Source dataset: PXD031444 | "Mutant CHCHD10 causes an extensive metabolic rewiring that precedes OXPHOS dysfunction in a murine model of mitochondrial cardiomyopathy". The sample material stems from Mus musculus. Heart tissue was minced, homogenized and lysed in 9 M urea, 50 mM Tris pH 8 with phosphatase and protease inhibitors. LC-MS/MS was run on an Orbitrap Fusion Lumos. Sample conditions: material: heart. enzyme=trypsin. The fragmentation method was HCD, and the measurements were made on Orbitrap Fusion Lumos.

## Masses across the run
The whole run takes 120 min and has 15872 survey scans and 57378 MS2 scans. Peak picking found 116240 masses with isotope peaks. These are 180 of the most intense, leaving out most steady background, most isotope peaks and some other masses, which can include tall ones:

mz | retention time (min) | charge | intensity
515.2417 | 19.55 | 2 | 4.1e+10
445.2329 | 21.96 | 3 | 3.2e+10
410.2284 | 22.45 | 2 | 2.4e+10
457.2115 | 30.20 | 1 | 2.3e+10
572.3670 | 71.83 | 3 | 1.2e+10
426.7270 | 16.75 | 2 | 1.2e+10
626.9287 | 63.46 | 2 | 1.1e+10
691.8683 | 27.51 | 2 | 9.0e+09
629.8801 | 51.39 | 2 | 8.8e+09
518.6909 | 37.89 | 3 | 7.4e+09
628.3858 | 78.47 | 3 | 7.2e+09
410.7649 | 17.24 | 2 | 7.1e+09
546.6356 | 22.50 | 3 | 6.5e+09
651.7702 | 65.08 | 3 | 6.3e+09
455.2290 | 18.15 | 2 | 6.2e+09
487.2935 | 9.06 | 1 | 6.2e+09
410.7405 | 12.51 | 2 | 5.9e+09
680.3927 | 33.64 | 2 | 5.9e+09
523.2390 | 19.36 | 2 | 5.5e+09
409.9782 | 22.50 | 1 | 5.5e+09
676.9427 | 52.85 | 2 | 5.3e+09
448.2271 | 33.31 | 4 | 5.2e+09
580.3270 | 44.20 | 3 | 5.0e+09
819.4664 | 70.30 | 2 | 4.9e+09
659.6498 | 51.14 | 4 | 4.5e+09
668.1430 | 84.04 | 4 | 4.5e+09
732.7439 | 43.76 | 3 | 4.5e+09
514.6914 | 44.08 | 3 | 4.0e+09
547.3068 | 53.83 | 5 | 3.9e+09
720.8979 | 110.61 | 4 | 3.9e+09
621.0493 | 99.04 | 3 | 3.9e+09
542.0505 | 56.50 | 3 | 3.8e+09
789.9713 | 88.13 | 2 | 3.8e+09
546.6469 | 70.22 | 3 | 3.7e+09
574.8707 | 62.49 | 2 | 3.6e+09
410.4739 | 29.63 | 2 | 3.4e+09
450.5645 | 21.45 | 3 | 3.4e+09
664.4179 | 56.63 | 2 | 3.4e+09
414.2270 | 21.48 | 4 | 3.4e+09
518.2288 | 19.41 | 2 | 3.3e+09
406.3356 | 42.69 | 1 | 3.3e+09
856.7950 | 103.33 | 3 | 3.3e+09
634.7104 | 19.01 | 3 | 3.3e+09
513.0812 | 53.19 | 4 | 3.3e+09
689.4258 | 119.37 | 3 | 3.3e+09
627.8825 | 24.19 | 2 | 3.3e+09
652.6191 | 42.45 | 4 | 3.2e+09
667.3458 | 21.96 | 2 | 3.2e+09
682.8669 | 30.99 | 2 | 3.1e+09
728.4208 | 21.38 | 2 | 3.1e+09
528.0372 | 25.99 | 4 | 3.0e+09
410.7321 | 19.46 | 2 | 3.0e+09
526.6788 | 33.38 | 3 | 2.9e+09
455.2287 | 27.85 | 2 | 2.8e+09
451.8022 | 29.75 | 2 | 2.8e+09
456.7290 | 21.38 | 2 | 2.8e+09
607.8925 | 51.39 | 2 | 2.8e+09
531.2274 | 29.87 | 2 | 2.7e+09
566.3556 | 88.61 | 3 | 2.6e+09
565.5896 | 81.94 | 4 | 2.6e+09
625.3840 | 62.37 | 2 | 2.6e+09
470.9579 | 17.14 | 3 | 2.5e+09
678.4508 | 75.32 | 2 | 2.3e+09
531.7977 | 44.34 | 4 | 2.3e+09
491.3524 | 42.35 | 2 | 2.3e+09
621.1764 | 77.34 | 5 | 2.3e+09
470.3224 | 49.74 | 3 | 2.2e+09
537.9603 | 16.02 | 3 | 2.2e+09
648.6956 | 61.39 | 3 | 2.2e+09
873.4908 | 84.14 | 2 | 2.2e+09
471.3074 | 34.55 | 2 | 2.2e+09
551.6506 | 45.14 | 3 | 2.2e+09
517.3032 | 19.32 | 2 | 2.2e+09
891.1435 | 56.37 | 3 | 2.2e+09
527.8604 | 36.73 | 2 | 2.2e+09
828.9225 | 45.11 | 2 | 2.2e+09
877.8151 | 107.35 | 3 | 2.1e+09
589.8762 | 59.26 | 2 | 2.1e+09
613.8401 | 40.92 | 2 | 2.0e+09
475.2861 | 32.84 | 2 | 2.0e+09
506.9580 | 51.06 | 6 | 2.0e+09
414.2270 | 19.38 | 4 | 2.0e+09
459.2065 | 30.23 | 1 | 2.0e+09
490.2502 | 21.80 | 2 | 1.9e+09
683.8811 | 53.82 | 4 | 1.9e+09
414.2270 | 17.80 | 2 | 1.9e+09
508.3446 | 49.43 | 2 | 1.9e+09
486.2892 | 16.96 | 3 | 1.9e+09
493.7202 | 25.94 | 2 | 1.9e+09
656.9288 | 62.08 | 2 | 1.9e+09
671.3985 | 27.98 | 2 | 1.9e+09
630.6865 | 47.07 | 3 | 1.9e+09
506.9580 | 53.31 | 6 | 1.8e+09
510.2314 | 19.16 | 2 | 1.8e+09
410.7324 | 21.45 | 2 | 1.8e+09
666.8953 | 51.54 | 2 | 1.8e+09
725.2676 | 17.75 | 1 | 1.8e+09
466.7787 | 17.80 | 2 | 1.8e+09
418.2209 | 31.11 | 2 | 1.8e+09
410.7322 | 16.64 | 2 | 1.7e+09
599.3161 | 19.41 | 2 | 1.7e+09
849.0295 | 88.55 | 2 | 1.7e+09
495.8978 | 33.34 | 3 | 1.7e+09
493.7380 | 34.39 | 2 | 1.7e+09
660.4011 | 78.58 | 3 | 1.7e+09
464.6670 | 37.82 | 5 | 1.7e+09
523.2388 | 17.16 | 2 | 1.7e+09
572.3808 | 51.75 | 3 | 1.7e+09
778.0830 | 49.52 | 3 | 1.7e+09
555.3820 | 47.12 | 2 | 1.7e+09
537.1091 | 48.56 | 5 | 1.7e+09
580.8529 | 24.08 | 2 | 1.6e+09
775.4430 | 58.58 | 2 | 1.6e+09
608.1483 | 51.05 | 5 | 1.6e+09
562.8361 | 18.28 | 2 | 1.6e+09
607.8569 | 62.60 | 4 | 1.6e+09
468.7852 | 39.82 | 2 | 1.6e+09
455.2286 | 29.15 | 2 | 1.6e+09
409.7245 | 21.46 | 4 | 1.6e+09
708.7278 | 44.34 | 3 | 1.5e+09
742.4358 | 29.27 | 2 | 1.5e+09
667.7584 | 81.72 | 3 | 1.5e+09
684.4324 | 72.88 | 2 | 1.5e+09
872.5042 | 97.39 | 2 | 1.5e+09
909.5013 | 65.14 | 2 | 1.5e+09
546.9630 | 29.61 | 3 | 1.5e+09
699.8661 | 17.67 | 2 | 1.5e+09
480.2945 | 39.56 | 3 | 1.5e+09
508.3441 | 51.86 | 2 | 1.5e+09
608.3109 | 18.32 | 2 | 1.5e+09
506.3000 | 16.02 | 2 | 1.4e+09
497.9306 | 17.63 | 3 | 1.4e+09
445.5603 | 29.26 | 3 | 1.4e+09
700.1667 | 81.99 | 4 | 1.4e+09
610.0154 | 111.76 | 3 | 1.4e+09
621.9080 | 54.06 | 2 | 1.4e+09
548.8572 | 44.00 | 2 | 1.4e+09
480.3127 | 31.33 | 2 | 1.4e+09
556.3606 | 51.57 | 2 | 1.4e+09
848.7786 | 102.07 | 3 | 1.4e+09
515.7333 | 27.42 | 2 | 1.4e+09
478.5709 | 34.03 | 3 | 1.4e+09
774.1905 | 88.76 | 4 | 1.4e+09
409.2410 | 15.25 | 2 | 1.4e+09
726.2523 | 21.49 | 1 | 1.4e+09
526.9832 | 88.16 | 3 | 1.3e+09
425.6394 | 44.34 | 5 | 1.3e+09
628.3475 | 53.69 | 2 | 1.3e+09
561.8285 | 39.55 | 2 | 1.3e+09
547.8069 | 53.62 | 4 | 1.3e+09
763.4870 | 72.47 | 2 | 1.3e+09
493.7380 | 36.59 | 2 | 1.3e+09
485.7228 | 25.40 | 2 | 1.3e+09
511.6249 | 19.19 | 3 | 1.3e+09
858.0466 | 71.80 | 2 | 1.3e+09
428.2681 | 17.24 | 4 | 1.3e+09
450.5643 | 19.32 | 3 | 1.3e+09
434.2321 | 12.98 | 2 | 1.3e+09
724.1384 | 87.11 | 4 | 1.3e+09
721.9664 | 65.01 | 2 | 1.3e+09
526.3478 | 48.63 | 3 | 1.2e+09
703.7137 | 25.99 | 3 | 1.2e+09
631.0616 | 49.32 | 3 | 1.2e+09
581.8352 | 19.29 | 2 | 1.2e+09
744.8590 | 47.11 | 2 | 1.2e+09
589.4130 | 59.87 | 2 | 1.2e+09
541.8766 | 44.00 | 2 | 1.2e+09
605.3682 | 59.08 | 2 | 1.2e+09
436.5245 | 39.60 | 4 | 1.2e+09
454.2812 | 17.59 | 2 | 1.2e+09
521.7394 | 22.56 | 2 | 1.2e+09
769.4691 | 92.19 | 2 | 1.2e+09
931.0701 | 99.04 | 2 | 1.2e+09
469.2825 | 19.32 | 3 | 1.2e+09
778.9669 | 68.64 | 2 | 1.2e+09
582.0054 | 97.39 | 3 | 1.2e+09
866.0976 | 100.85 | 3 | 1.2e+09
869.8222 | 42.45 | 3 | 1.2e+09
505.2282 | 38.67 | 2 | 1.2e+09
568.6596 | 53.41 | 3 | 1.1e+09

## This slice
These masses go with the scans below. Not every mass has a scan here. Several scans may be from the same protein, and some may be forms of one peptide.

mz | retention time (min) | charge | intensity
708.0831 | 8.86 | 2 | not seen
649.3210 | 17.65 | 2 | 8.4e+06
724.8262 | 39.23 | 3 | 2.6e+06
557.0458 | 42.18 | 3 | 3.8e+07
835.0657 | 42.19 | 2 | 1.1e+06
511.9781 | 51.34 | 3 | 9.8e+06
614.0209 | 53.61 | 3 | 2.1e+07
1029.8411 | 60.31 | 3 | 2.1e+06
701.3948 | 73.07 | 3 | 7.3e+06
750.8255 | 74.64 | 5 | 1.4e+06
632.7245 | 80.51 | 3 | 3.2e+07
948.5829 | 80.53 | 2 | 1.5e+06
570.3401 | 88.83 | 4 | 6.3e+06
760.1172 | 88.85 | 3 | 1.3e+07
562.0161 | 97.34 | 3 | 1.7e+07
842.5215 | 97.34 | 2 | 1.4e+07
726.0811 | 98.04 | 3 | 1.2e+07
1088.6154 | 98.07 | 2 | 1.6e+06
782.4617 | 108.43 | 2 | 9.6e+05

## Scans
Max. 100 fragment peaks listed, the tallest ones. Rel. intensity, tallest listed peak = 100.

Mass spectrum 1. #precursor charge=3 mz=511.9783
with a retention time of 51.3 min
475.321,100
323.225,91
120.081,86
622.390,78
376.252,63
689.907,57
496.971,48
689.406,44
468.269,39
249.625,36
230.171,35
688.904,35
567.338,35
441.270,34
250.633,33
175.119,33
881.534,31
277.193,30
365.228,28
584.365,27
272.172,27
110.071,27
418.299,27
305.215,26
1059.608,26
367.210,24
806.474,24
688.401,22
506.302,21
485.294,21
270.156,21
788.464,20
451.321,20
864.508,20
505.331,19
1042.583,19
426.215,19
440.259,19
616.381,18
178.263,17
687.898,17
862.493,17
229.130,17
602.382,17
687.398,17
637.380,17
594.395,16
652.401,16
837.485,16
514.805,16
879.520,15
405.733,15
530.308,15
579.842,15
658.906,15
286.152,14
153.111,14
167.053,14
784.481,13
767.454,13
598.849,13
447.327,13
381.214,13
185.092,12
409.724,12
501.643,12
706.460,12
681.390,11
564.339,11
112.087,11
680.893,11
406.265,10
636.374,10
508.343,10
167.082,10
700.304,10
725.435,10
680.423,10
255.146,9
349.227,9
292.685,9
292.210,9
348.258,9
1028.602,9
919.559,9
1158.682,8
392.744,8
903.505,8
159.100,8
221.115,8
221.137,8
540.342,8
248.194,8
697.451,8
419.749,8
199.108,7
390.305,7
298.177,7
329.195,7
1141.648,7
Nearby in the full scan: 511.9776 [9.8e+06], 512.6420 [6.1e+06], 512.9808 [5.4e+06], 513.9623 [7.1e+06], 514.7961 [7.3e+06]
Plausible peptides:
* [TMTpro]-AVFQSIVGRPR (favoured)
Assignments: 112.087: Imm-R-NH3 | 120.081: Imm-F | 175.119: y1 | 255.146: y2-NH3 | 272.172: y2 | 292.685: y5²⁺ | 305.215: tag ion | 348.258: a1 | 349.227: y6²⁺ | 376.252: b1 | 392.744: y7²⁺ | 447.327: a2 | 468.269: y4-NH3 | 475.321: b2 | 485.294: y4 | 506.302: precursor-NH3³⁺ | 530.308: y9²⁺ | 567.338: y5-NH3 | 579.842: y10²⁺ | 584.365: y5 | 594.395: a3 | 622.390: b3 | 680.423: y6-NH3 | 697.451: y6 | 767.454: y7-NH3 | 784.481: y7 | 837.485: b5 | 1042.583: y9-NH3 | 1059.608: y9 | 1141.648: y10-NH3 | 1158.682: y10

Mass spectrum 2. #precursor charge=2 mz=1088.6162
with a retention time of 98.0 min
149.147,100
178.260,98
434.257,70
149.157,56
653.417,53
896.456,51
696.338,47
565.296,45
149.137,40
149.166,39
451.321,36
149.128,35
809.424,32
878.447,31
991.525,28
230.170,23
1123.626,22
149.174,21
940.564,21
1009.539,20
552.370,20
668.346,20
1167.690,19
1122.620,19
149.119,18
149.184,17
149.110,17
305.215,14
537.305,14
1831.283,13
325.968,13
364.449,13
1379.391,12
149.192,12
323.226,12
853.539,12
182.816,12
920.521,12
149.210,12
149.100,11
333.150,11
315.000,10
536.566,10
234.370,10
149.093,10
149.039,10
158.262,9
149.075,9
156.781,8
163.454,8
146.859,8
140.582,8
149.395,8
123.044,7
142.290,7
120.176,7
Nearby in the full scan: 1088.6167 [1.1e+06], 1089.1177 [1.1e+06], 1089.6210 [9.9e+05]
Plausible peptides:
* [TMTpro]-EMMLSIINSSITTK[TMTpro] (secure)
Assignments: 305.215: tag ion | 434.257: b1 | 451.321: y1 | 537.305: a2 | 552.370: y2 | 565.296: b2 | 653.417: y3 | 668.346: a3 | 696.338: b3 | 809.424: b4 | 853.539: y5 | 878.447: b5-H2O | 896.456: b5 | 940.564: y6 | 991.525: b6-H2O | 1009.539: b6 | 1122.620: b7 | 1123.626: b7 13C | 1167.690: y8

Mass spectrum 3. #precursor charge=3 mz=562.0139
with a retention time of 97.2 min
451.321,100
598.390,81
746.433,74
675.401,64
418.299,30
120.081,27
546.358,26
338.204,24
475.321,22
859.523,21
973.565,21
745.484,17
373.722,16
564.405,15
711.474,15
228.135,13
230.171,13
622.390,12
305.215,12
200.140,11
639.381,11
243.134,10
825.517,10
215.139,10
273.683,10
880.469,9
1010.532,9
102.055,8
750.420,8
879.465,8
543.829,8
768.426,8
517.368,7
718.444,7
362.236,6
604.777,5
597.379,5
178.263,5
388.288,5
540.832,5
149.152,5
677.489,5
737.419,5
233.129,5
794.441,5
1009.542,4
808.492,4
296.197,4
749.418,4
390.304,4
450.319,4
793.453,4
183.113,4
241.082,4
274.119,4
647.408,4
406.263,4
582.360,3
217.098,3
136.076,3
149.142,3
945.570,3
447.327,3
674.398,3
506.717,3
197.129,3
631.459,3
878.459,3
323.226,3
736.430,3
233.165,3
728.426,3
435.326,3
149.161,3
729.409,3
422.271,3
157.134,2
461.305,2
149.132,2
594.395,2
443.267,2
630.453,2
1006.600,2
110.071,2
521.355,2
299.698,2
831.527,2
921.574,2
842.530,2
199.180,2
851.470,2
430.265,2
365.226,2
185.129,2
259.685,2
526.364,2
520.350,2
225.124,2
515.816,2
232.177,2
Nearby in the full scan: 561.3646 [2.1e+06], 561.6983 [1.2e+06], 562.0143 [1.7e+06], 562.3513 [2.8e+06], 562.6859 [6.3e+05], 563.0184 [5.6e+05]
Plausible peptides:
* [TMTpro]-LQEALNLFK[TMTpro] (secure)
Assignments: 102.055: Imm-E | 120.081: Imm-F | 157.134: internal AL-CO | 185.129: internal AL | 200.140: internal LN-CO | 228.135: internal LN | 299.698: y2²⁺ | 305.215: tag ion | 390.304: a1 | 418.299: b1 | 451.321: y1 | 546.358: b2 | 598.390: y2 | 647.408: a3 | 675.401: b3 | 711.474: y3 | 718.444: a4 | 728.426: b4-H2O | 729.409: b4-NH3 | 746.433: b4 | 808.492: y4-NH3 | 825.517: y4 | 831.527: a5 | 859.523: b5 | 921.574: y5-NH3 | 945.570: a6 | 973.565: b6
Likely also present: [TMTpro]-LVLDPYLLK[TMTpro] [z=3] - 517.368: b2 | 564.405: y2 | 630.453: b3 | 677.489: y3 | 745.484: b4 | 842.530: b5

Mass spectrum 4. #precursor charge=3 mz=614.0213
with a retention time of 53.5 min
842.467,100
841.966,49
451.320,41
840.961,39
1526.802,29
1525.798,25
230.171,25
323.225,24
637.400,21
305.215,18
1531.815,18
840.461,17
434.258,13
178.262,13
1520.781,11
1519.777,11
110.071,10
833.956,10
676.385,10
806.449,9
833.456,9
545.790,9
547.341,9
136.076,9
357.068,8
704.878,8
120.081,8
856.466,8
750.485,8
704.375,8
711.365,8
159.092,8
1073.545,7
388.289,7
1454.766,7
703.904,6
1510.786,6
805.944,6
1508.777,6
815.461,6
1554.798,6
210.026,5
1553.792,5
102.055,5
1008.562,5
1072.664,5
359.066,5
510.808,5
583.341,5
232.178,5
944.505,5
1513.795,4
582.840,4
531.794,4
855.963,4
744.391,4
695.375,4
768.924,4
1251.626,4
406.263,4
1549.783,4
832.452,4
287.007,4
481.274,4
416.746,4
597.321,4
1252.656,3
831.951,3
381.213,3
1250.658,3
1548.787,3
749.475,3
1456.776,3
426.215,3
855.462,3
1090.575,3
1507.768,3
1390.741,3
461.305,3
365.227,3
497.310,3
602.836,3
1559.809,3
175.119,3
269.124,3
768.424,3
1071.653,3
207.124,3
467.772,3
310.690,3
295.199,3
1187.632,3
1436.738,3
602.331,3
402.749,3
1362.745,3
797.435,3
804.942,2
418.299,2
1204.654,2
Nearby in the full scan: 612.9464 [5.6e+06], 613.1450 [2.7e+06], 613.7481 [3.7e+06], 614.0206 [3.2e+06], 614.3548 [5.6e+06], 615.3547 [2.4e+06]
Plausible peptides:
* [TMTpro]-ELEREELWK[TMTpro] (secure)
Assignments: 102.055: Imm-E | 159.092: Imm-W | 305.215: tag ion | 310.690: y2-NH3²⁺ | 406.263: a1 | 416.746: b4²⁺ | 434.258: b1 | 451.320: y1 | 545.790: b6²⁺ | 547.341: b2 | 582.840: y6²⁺ | 583.341: y6²⁺ 13C | 602.331: b7²⁺ | 602.836: b7²⁺ 13C | 637.400: y2 | 676.385: b3 | 695.375: b8²⁺ | 703.904: y8²⁺ | 750.485: y3 | 815.461: b4-NH3 | 944.505: b5-NH3 | 1008.562: y5 | 1073.545: b6-NH3 | 1090.575: b6

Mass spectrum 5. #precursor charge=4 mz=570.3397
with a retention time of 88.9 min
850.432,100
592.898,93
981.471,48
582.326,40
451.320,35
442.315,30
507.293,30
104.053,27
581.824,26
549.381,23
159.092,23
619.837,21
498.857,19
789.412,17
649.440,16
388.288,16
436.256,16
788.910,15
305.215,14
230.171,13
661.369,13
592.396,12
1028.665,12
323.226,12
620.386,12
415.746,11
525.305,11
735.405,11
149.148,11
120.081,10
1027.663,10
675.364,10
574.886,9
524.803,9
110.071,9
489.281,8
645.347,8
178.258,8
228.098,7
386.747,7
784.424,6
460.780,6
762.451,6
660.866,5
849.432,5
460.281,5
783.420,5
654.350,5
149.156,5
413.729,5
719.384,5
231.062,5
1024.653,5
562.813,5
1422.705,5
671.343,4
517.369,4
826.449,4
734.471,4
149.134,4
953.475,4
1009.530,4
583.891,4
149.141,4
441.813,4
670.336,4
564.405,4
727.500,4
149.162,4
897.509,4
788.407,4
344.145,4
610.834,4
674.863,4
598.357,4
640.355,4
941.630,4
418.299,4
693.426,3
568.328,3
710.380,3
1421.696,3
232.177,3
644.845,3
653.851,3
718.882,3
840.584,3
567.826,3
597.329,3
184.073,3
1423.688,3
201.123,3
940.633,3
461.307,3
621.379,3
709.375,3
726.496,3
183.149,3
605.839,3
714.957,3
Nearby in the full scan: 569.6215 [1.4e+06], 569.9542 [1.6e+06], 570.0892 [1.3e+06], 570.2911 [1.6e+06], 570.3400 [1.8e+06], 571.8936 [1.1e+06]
Plausible peptides:
* [TMTpro]-MALDDMISTLK[TMTpro]K[TMTpro] (secure)
Assignments: 104.053: Imm-M | 201.123: internal IS | 231.062: internal DD | 305.215: tag ion | 344.145: internal LDD | 436.256: b1 | 442.315: y2²⁺ | 451.320: y1 | 489.281: b2-H2O | 498.857: y3²⁺ | 507.293: b2 | 549.381: y4²⁺ | 583.891: y5-H2O²⁺ | 592.898: y5²⁺ | 649.440: y6²⁺ | 714.957: y7²⁺ | 734.471: internal STLK[TMTpro] | 735.405: b4 | 850.432: b5 | 953.475: a6 | 981.471: b6

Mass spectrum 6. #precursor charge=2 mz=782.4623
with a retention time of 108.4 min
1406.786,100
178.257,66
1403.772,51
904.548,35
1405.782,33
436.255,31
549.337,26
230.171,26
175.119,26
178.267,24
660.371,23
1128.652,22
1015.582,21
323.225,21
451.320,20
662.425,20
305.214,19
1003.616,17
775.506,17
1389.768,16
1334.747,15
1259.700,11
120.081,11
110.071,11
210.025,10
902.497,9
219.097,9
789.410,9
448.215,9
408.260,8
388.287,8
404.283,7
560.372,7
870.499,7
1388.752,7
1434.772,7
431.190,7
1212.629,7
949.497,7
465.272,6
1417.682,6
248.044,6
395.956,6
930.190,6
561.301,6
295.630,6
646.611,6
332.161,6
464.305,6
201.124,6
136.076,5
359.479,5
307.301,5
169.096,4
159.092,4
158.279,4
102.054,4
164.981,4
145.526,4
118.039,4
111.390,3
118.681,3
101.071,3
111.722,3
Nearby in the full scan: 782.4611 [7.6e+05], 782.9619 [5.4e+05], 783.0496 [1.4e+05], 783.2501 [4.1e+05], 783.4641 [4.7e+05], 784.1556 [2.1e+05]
Plausible peptides: unidentified

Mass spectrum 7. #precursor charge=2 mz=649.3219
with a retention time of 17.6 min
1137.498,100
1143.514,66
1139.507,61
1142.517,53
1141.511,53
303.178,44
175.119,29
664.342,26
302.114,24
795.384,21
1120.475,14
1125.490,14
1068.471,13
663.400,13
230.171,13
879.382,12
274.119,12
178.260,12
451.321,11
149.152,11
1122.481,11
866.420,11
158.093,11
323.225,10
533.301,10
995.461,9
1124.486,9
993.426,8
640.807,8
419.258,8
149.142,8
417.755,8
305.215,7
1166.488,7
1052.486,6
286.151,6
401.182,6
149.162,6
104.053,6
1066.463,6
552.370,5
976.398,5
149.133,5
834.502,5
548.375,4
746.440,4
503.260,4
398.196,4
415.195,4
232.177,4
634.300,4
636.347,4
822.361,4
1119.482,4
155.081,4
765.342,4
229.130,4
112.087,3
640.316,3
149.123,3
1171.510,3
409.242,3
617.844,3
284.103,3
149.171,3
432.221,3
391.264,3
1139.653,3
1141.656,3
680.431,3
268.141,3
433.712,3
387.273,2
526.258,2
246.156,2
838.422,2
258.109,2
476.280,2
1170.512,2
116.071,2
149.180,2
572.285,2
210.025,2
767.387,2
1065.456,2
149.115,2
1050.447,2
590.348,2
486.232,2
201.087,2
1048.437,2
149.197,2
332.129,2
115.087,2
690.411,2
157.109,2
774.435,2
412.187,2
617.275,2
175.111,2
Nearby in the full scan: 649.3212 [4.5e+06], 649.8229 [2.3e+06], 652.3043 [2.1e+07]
Plausible peptides:
* [TMTpro]-NGGMMAEGAR (secure)
Assignments: 104.053: Imm-M | 112.087: Imm-R-NH3 | 157.109: y1-H2O | 158.093: y1-NH3 | 175.119: y1 | 229.130: y2-NH3 | 246.156: y2 | 258.109: internal AEG | 286.151: y3-NH3 | 303.178: y3 | 305.215: tag ion | 332.129: internal MAE | 391.264: a1 | 415.195: y4-NH3 | 419.258: b1 | 432.221: y4 | 476.280: b2 | 486.232: y5-NH3 | 503.260: y5 | 533.301: b3 | 617.275: y6-NH3 | 634.300: y6 | 636.347: a4 | 640.316: precursor-H2O²⁺ | 640.807: precursor-NH3²⁺ | 664.342: b4 | 765.342: y7 | 767.387: a5 | 795.384: b5 | 822.361: y8 | 838.422: a6 | 866.420: b6 | 879.382: y9 | 995.461: b7 | 1052.486: b8

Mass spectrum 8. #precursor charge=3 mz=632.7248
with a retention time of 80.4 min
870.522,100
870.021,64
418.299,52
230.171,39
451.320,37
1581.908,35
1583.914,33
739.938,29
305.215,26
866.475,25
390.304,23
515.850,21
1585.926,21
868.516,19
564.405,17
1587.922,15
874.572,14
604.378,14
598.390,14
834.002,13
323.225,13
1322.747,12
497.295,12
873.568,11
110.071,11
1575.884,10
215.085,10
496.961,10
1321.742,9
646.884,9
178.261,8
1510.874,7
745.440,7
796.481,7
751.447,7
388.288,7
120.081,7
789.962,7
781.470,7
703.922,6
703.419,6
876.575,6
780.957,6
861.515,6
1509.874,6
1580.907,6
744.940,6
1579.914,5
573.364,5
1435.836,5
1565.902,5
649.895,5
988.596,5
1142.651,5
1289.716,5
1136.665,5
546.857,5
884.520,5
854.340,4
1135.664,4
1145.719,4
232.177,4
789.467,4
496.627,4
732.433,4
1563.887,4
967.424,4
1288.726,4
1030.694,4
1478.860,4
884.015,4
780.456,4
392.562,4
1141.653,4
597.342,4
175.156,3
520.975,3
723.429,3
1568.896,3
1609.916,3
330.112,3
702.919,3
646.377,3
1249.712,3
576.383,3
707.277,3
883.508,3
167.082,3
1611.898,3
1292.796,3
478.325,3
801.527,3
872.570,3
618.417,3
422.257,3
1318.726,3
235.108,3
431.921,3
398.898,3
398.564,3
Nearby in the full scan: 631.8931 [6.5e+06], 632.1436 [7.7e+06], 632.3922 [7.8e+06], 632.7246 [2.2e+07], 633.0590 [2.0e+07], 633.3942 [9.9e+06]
Plausible peptides:
* [TMTpro]-IWFDK[TMTpro]FK[TMTpro] (secure)
Assignments: 120.081: Imm-F | 305.215: tag ion | 390.304: a1 | 418.299: b1 | 451.320: y1 | 515.850: y3²⁺ | 573.364: y4²⁺ | 576.383: a2 | 598.390: y2 | 604.378: b2 | 649.895: b5²⁺ | 723.429: b6²⁺ | 739.938: y6²⁺ | 751.447: b3 | 866.475: b4 | 1030.694: y3 | 1145.719: y4 | 1292.796: y5 | 1478.860: y6

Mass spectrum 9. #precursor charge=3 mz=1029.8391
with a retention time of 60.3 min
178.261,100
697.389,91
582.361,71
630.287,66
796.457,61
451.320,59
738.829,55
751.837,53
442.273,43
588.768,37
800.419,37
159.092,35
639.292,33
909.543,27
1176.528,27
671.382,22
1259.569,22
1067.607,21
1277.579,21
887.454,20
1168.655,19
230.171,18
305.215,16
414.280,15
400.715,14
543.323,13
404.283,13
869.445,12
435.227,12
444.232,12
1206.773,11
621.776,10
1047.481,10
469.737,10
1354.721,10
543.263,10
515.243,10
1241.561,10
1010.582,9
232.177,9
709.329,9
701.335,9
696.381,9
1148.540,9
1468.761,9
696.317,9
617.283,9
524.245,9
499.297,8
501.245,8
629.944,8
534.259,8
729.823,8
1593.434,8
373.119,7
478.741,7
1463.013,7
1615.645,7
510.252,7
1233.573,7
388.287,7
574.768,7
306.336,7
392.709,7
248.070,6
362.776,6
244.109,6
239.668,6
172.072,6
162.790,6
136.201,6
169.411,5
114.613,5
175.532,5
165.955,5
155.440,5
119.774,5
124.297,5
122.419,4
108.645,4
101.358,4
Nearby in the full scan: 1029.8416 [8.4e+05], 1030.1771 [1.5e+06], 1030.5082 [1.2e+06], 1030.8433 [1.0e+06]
Plausible peptides:
* [TMTpro]-HTQESC[Carbamidomethyl]ETWGVNGETGTLVDMK[TMTpro] (secure)
Assignments: 159.092: Imm-W | 172.072: internal NG | 244.109: internal WG | 248.070: internal SC[Carbamidomethyl] | 305.215: tag ion | 400.715: b4²⁺ | 414.280: a1 | 435.227: b5-H2O²⁺ | 442.273: b1 | 444.232: b5²⁺ | 451.320: y1 | 515.243: b6-H2O²⁺ | 524.245: b6²⁺ | 543.323: b2 | 582.361: y2 | 588.768: b7²⁺ | 630.287: b8-H2O²⁺ | 639.292: b8²⁺ | 671.382: b3 | 697.389: y3 | 751.837: b10-H2O²⁺ | 796.457: y4 | 800.419: b4 | 869.445: b5-H2O | 887.454: b5 | 909.543: y5 | 1010.582: y6 | 1047.481: b6 | 1067.607: y7 | 1148.540: a7 | 1168.655: y8 | 1176.528: b7 | 1259.569: b8-H2O | 1277.579: b8 | 1354.721: y10 | 1468.761: y11

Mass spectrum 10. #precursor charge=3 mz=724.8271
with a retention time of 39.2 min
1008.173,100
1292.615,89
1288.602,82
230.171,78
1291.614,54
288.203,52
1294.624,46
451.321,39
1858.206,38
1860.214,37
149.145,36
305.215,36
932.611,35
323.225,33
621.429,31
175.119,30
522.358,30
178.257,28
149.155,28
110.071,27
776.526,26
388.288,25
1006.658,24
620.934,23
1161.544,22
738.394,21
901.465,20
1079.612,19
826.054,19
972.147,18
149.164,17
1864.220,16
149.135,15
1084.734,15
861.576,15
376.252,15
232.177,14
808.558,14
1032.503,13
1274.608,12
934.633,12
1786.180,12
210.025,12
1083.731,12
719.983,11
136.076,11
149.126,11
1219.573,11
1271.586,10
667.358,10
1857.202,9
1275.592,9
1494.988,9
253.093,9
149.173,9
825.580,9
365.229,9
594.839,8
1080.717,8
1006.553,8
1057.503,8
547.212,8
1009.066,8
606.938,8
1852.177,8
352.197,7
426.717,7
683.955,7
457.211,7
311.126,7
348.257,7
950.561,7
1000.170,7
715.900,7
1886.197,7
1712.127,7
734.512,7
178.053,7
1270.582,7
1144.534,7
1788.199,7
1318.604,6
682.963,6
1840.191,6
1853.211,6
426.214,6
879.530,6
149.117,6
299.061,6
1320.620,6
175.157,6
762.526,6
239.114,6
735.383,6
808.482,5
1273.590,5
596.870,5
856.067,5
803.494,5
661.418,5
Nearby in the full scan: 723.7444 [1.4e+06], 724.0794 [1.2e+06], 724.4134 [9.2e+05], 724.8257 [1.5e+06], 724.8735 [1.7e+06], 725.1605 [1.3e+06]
Plausible peptides:
* [TMTpro]-AK[TMTpro]K[TMTpro]PTLVAK[TMTpro] (secure)
Assignments: 305.215: tag ion | 348.257: a1 | 376.252: b1 | 451.321: y1 | 522.358: y2 | 620.934: b3²⁺ | 621.429: y3 | 682.963: y7²⁺ | 719.983: b5²⁺ | 734.512: y4 | 776.526: b6²⁺ | 808.558: b2 | 826.054: b7²⁺ | 861.576: b8²⁺ | 932.611: y6

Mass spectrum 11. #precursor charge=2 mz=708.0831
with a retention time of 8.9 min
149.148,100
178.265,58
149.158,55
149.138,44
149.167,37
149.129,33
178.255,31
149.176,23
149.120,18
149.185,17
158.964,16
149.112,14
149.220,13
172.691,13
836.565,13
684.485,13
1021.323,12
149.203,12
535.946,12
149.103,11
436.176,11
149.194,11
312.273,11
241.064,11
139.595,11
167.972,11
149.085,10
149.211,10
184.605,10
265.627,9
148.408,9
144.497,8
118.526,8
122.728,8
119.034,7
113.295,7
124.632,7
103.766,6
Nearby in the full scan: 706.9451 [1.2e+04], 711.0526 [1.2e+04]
Plausible peptides: not identified

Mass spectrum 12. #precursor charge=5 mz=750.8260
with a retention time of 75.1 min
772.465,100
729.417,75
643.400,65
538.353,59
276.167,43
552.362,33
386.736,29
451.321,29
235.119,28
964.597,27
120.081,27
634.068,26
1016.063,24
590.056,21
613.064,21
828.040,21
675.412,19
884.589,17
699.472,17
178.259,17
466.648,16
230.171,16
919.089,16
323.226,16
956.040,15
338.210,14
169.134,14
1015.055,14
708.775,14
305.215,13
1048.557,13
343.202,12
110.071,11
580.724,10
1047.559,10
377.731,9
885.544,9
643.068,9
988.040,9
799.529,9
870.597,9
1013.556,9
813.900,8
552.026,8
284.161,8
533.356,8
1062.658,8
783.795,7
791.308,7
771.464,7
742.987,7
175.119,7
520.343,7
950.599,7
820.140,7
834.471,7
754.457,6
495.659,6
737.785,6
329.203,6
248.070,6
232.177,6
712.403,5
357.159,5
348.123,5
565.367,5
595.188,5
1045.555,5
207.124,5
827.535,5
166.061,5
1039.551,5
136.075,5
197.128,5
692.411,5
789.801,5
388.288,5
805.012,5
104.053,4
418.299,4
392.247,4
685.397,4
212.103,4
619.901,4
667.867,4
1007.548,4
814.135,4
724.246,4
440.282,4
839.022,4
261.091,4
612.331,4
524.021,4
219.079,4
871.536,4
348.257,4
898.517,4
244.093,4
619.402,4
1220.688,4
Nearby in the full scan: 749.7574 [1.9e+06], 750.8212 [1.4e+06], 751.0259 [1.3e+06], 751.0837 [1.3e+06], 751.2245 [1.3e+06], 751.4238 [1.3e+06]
Plausible peptides:
* [TMTpro]-K[TMTpro]K[TMTpro]LDSLGLC[Carbamidomethyl]PVSC[Carbamidomethyl]SMEFIPHSK[TMTpro] (secure)
Assignments: 104.053: Imm-M | 110.071: Imm-H | 120.081: Imm-F | 169.134: internal PV-CO | 197.128: internal PV | 207.124: internal PH-CO | 219.079: internal SM | 235.119: internal PH | 248.070: internal SC[Carbamidomethyl] | 261.091: internal ME | 284.161: internal PVS | 305.215: tag ion | 329.203: y3-H2O²⁺ | 338.210: y3²⁺ | 348.123: internal SME | 357.159: internal C[Carbamidomethyl]PV | 377.731: y4-H2O²⁺ | 386.736: y4²⁺ | 451.321: y1 | 466.648: b4³⁺ | 495.659: b5³⁺ | 520.343: y2-H2O | 533.356: b6³⁺ | 538.353: y2 | 552.362: b7³⁺ | 590.056: b8³⁺ | 643.400: b9³⁺ | 675.412: y3 | 699.472: b4²⁺ | 708.775: b11³⁺ | 737.785: b12³⁺ | 742.987: b5²⁺ | 754.457: y4-H2O | 772.465: y4 | 799.529: b6²⁺ | 813.900: y11²⁺ | 820.140: b14³⁺ | 828.040: b7²⁺ | 884.589: b8²⁺ | 885.544: y5 | 964.597: b9²⁺ | 1062.658: b11²⁺

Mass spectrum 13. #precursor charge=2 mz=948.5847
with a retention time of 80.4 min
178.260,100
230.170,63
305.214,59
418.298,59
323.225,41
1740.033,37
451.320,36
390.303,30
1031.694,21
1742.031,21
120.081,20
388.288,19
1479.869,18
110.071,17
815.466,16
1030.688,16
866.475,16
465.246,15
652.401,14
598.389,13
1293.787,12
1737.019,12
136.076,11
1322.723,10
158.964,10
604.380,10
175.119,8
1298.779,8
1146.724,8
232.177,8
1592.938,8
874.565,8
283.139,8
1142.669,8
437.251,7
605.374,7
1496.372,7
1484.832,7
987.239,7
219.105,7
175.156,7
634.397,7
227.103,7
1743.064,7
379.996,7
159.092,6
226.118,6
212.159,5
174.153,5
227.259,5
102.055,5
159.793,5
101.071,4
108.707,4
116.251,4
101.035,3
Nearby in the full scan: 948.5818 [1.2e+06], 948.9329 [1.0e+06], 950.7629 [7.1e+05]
Same neutral mass as scan 8, at another charge and at about the same time. The peaks in common include that scan's b1, b2, b4, y1, y2 and y3.
Plausible peptides:
* [TMTpro]-IWFDK[TMTpro]FK[TMTpro] (probable)
Assignments: 120.081: Imm-F | 159.092: Imm-W | 305.214: tag ion | 390.303: a1 | 418.298: b1 | 451.320: y1 | 598.389: y2 | 604.380: b2 | 866.475: b4 | 1030.688: y3 | 1298.779: b5

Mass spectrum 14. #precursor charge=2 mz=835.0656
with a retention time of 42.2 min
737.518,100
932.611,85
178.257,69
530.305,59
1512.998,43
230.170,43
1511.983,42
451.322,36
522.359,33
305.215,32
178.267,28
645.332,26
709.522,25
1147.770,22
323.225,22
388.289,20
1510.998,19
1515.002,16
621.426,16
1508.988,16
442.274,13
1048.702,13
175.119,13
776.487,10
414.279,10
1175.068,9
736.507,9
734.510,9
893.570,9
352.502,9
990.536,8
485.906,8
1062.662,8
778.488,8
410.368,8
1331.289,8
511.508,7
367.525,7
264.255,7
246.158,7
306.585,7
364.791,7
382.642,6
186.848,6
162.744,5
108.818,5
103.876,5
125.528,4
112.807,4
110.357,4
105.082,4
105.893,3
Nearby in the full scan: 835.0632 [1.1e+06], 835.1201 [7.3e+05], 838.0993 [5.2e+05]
Against scan 10, this peptide measures about 503.34 Da lighter. Recurring here: scan 10's y1, y2, y3, y4 and y6.
Plausible peptides:
* [TMTpro]-K[TMTpro]PTLVAK[TMTpro] (secure)
Assignments: 305.215: tag ion | 451.322: y1 | 522.359: y2 | 621.426: y3 | 709.522: a1 | 734.510: y4 | 737.518: b1 | 932.611: y6 | 1048.702: b4 | 1147.770: b5

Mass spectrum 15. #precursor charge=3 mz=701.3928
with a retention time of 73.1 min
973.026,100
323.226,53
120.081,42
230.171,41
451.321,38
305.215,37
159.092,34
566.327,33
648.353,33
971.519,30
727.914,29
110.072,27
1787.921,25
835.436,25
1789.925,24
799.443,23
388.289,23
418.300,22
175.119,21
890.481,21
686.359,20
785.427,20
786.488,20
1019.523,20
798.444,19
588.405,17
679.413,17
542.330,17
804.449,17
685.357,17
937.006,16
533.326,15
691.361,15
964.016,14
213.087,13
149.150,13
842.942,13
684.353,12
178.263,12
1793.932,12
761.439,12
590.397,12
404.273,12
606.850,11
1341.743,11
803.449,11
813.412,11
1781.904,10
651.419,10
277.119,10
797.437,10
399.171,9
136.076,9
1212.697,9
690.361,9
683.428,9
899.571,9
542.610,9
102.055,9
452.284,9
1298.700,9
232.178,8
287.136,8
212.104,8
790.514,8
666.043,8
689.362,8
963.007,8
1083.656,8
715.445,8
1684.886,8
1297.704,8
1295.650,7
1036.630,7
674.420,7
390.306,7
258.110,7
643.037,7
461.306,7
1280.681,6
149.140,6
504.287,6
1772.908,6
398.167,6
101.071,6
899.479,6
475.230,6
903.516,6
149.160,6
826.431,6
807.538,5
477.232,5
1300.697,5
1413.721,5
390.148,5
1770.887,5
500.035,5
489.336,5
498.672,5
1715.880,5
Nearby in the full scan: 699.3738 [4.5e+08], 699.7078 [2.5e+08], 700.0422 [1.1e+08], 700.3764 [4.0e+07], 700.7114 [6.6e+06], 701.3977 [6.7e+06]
Plausible peptides:
* [TMTpro]-LDDIEEFESIRK[TMTpro] (secure)
Assignments: 102.055: Imm-E | 120.081: Imm-F | 305.215: tag ion | 390.306: a1 | 404.273: y4²⁺ | 418.300: b1 | 451.321: y1 | 533.326: b2 | 542.330: y6²⁺ | 590.397: y2-NH3 | 606.850: y7²⁺ | 648.353: b3 | 727.914: y9²⁺ | 761.439: b4 | 785.427: y10²⁺ | 790.514: y4-NH3 | 807.538: y4 | 826.431: b11²⁺ | 842.942: y11²⁺ | 890.481: b5 | 1019.523: b6 | 1083.656: y6 | 1212.697: y7 | 1341.743: y8 | 1684.886: y11

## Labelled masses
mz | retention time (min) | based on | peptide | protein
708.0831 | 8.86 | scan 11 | unlabelled | -
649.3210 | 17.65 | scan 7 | [TMTpro]-NGGMMAEGAR | Taco1
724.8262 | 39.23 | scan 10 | [TMTpro]-AK[TMTpro]K[TMTpro]PTLVAK[TMTpro] | Eef1d
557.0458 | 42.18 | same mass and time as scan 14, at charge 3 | [TMTpro]-K[TMTpro]PTLVAK[TMTpro] | Eef1d
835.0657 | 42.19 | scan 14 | [TMTpro]-K[TMTpro]PTLVAK[TMTpro] | Eef1d
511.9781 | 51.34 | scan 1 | [TMTpro]-AVFQSIVGRPR (uncertain) | -
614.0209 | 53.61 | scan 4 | [TMTpro]-ELEREELWK[TMTpro] | Ppp2r5a
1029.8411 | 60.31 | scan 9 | [TMTpro]-HTQESC[Carbamidomethyl]ETWGVNGETGTLVDMK[TMTpro] | Cct3
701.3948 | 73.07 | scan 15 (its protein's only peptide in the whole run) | [TMTpro]-LDDIEEFESIRK[TMTpro] | Cdc26 (rests on one peptide)
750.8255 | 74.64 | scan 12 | [TMTpro]-K[TMTpro]K[TMTpro]LDSLGLC[Carbamidomethyl]PVSC[Carbamidomethyl]SMEFIPHSK[TMTpro] | Taco1
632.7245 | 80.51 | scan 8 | [TMTpro]-IWFDK[TMTpro]FK[TMTpro] | Eef1d
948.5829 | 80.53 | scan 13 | [TMTpro]-IWFDK[TMTpro]FK[TMTpro] | Eef1d
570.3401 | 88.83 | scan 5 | [TMTpro]-MALDDMISTLK[TMTpro]K[TMTpro] | Cct3
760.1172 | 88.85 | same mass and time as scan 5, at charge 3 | [TMTpro]-MALDDMISTLK[TMTpro]K[TMTpro] | Cct3
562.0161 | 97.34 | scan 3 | [TMTpro]-LQEALNLFK[TMTpro] | Gnas
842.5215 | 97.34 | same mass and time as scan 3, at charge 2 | [TMTpro]-LQEALNLFK[TMTpro] | Gnas
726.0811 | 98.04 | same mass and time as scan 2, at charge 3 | [TMTpro]-EMMLSIINSSITTK[TMTpro] | Cct3
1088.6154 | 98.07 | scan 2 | [TMTpro]-EMMLSIINSSITTK[TMTpro] | Cct3
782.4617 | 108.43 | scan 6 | unlabelled | -

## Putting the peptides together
- Scans 2, 5 and 9: 3 peptides of T-complex protein 1 subunit gamma (Cct3, P80318). These scans cover residues 128-139, 150-163 and 470-491 of its 545 residues.
- Scans 7 and 12: 2 peptides of Translational activator of cytochrome c oxidase 1 (Taco1, Q8K0Z7). These scans cover residues 168-177 and 241-262 of its 294 residues.
- Scans 8, 10, 13 and 14: 3 peptides of Elongation factor 1-delta (Eef1d, P57776). These scans cover residues 11-17 and 187-195 of its 281 residues.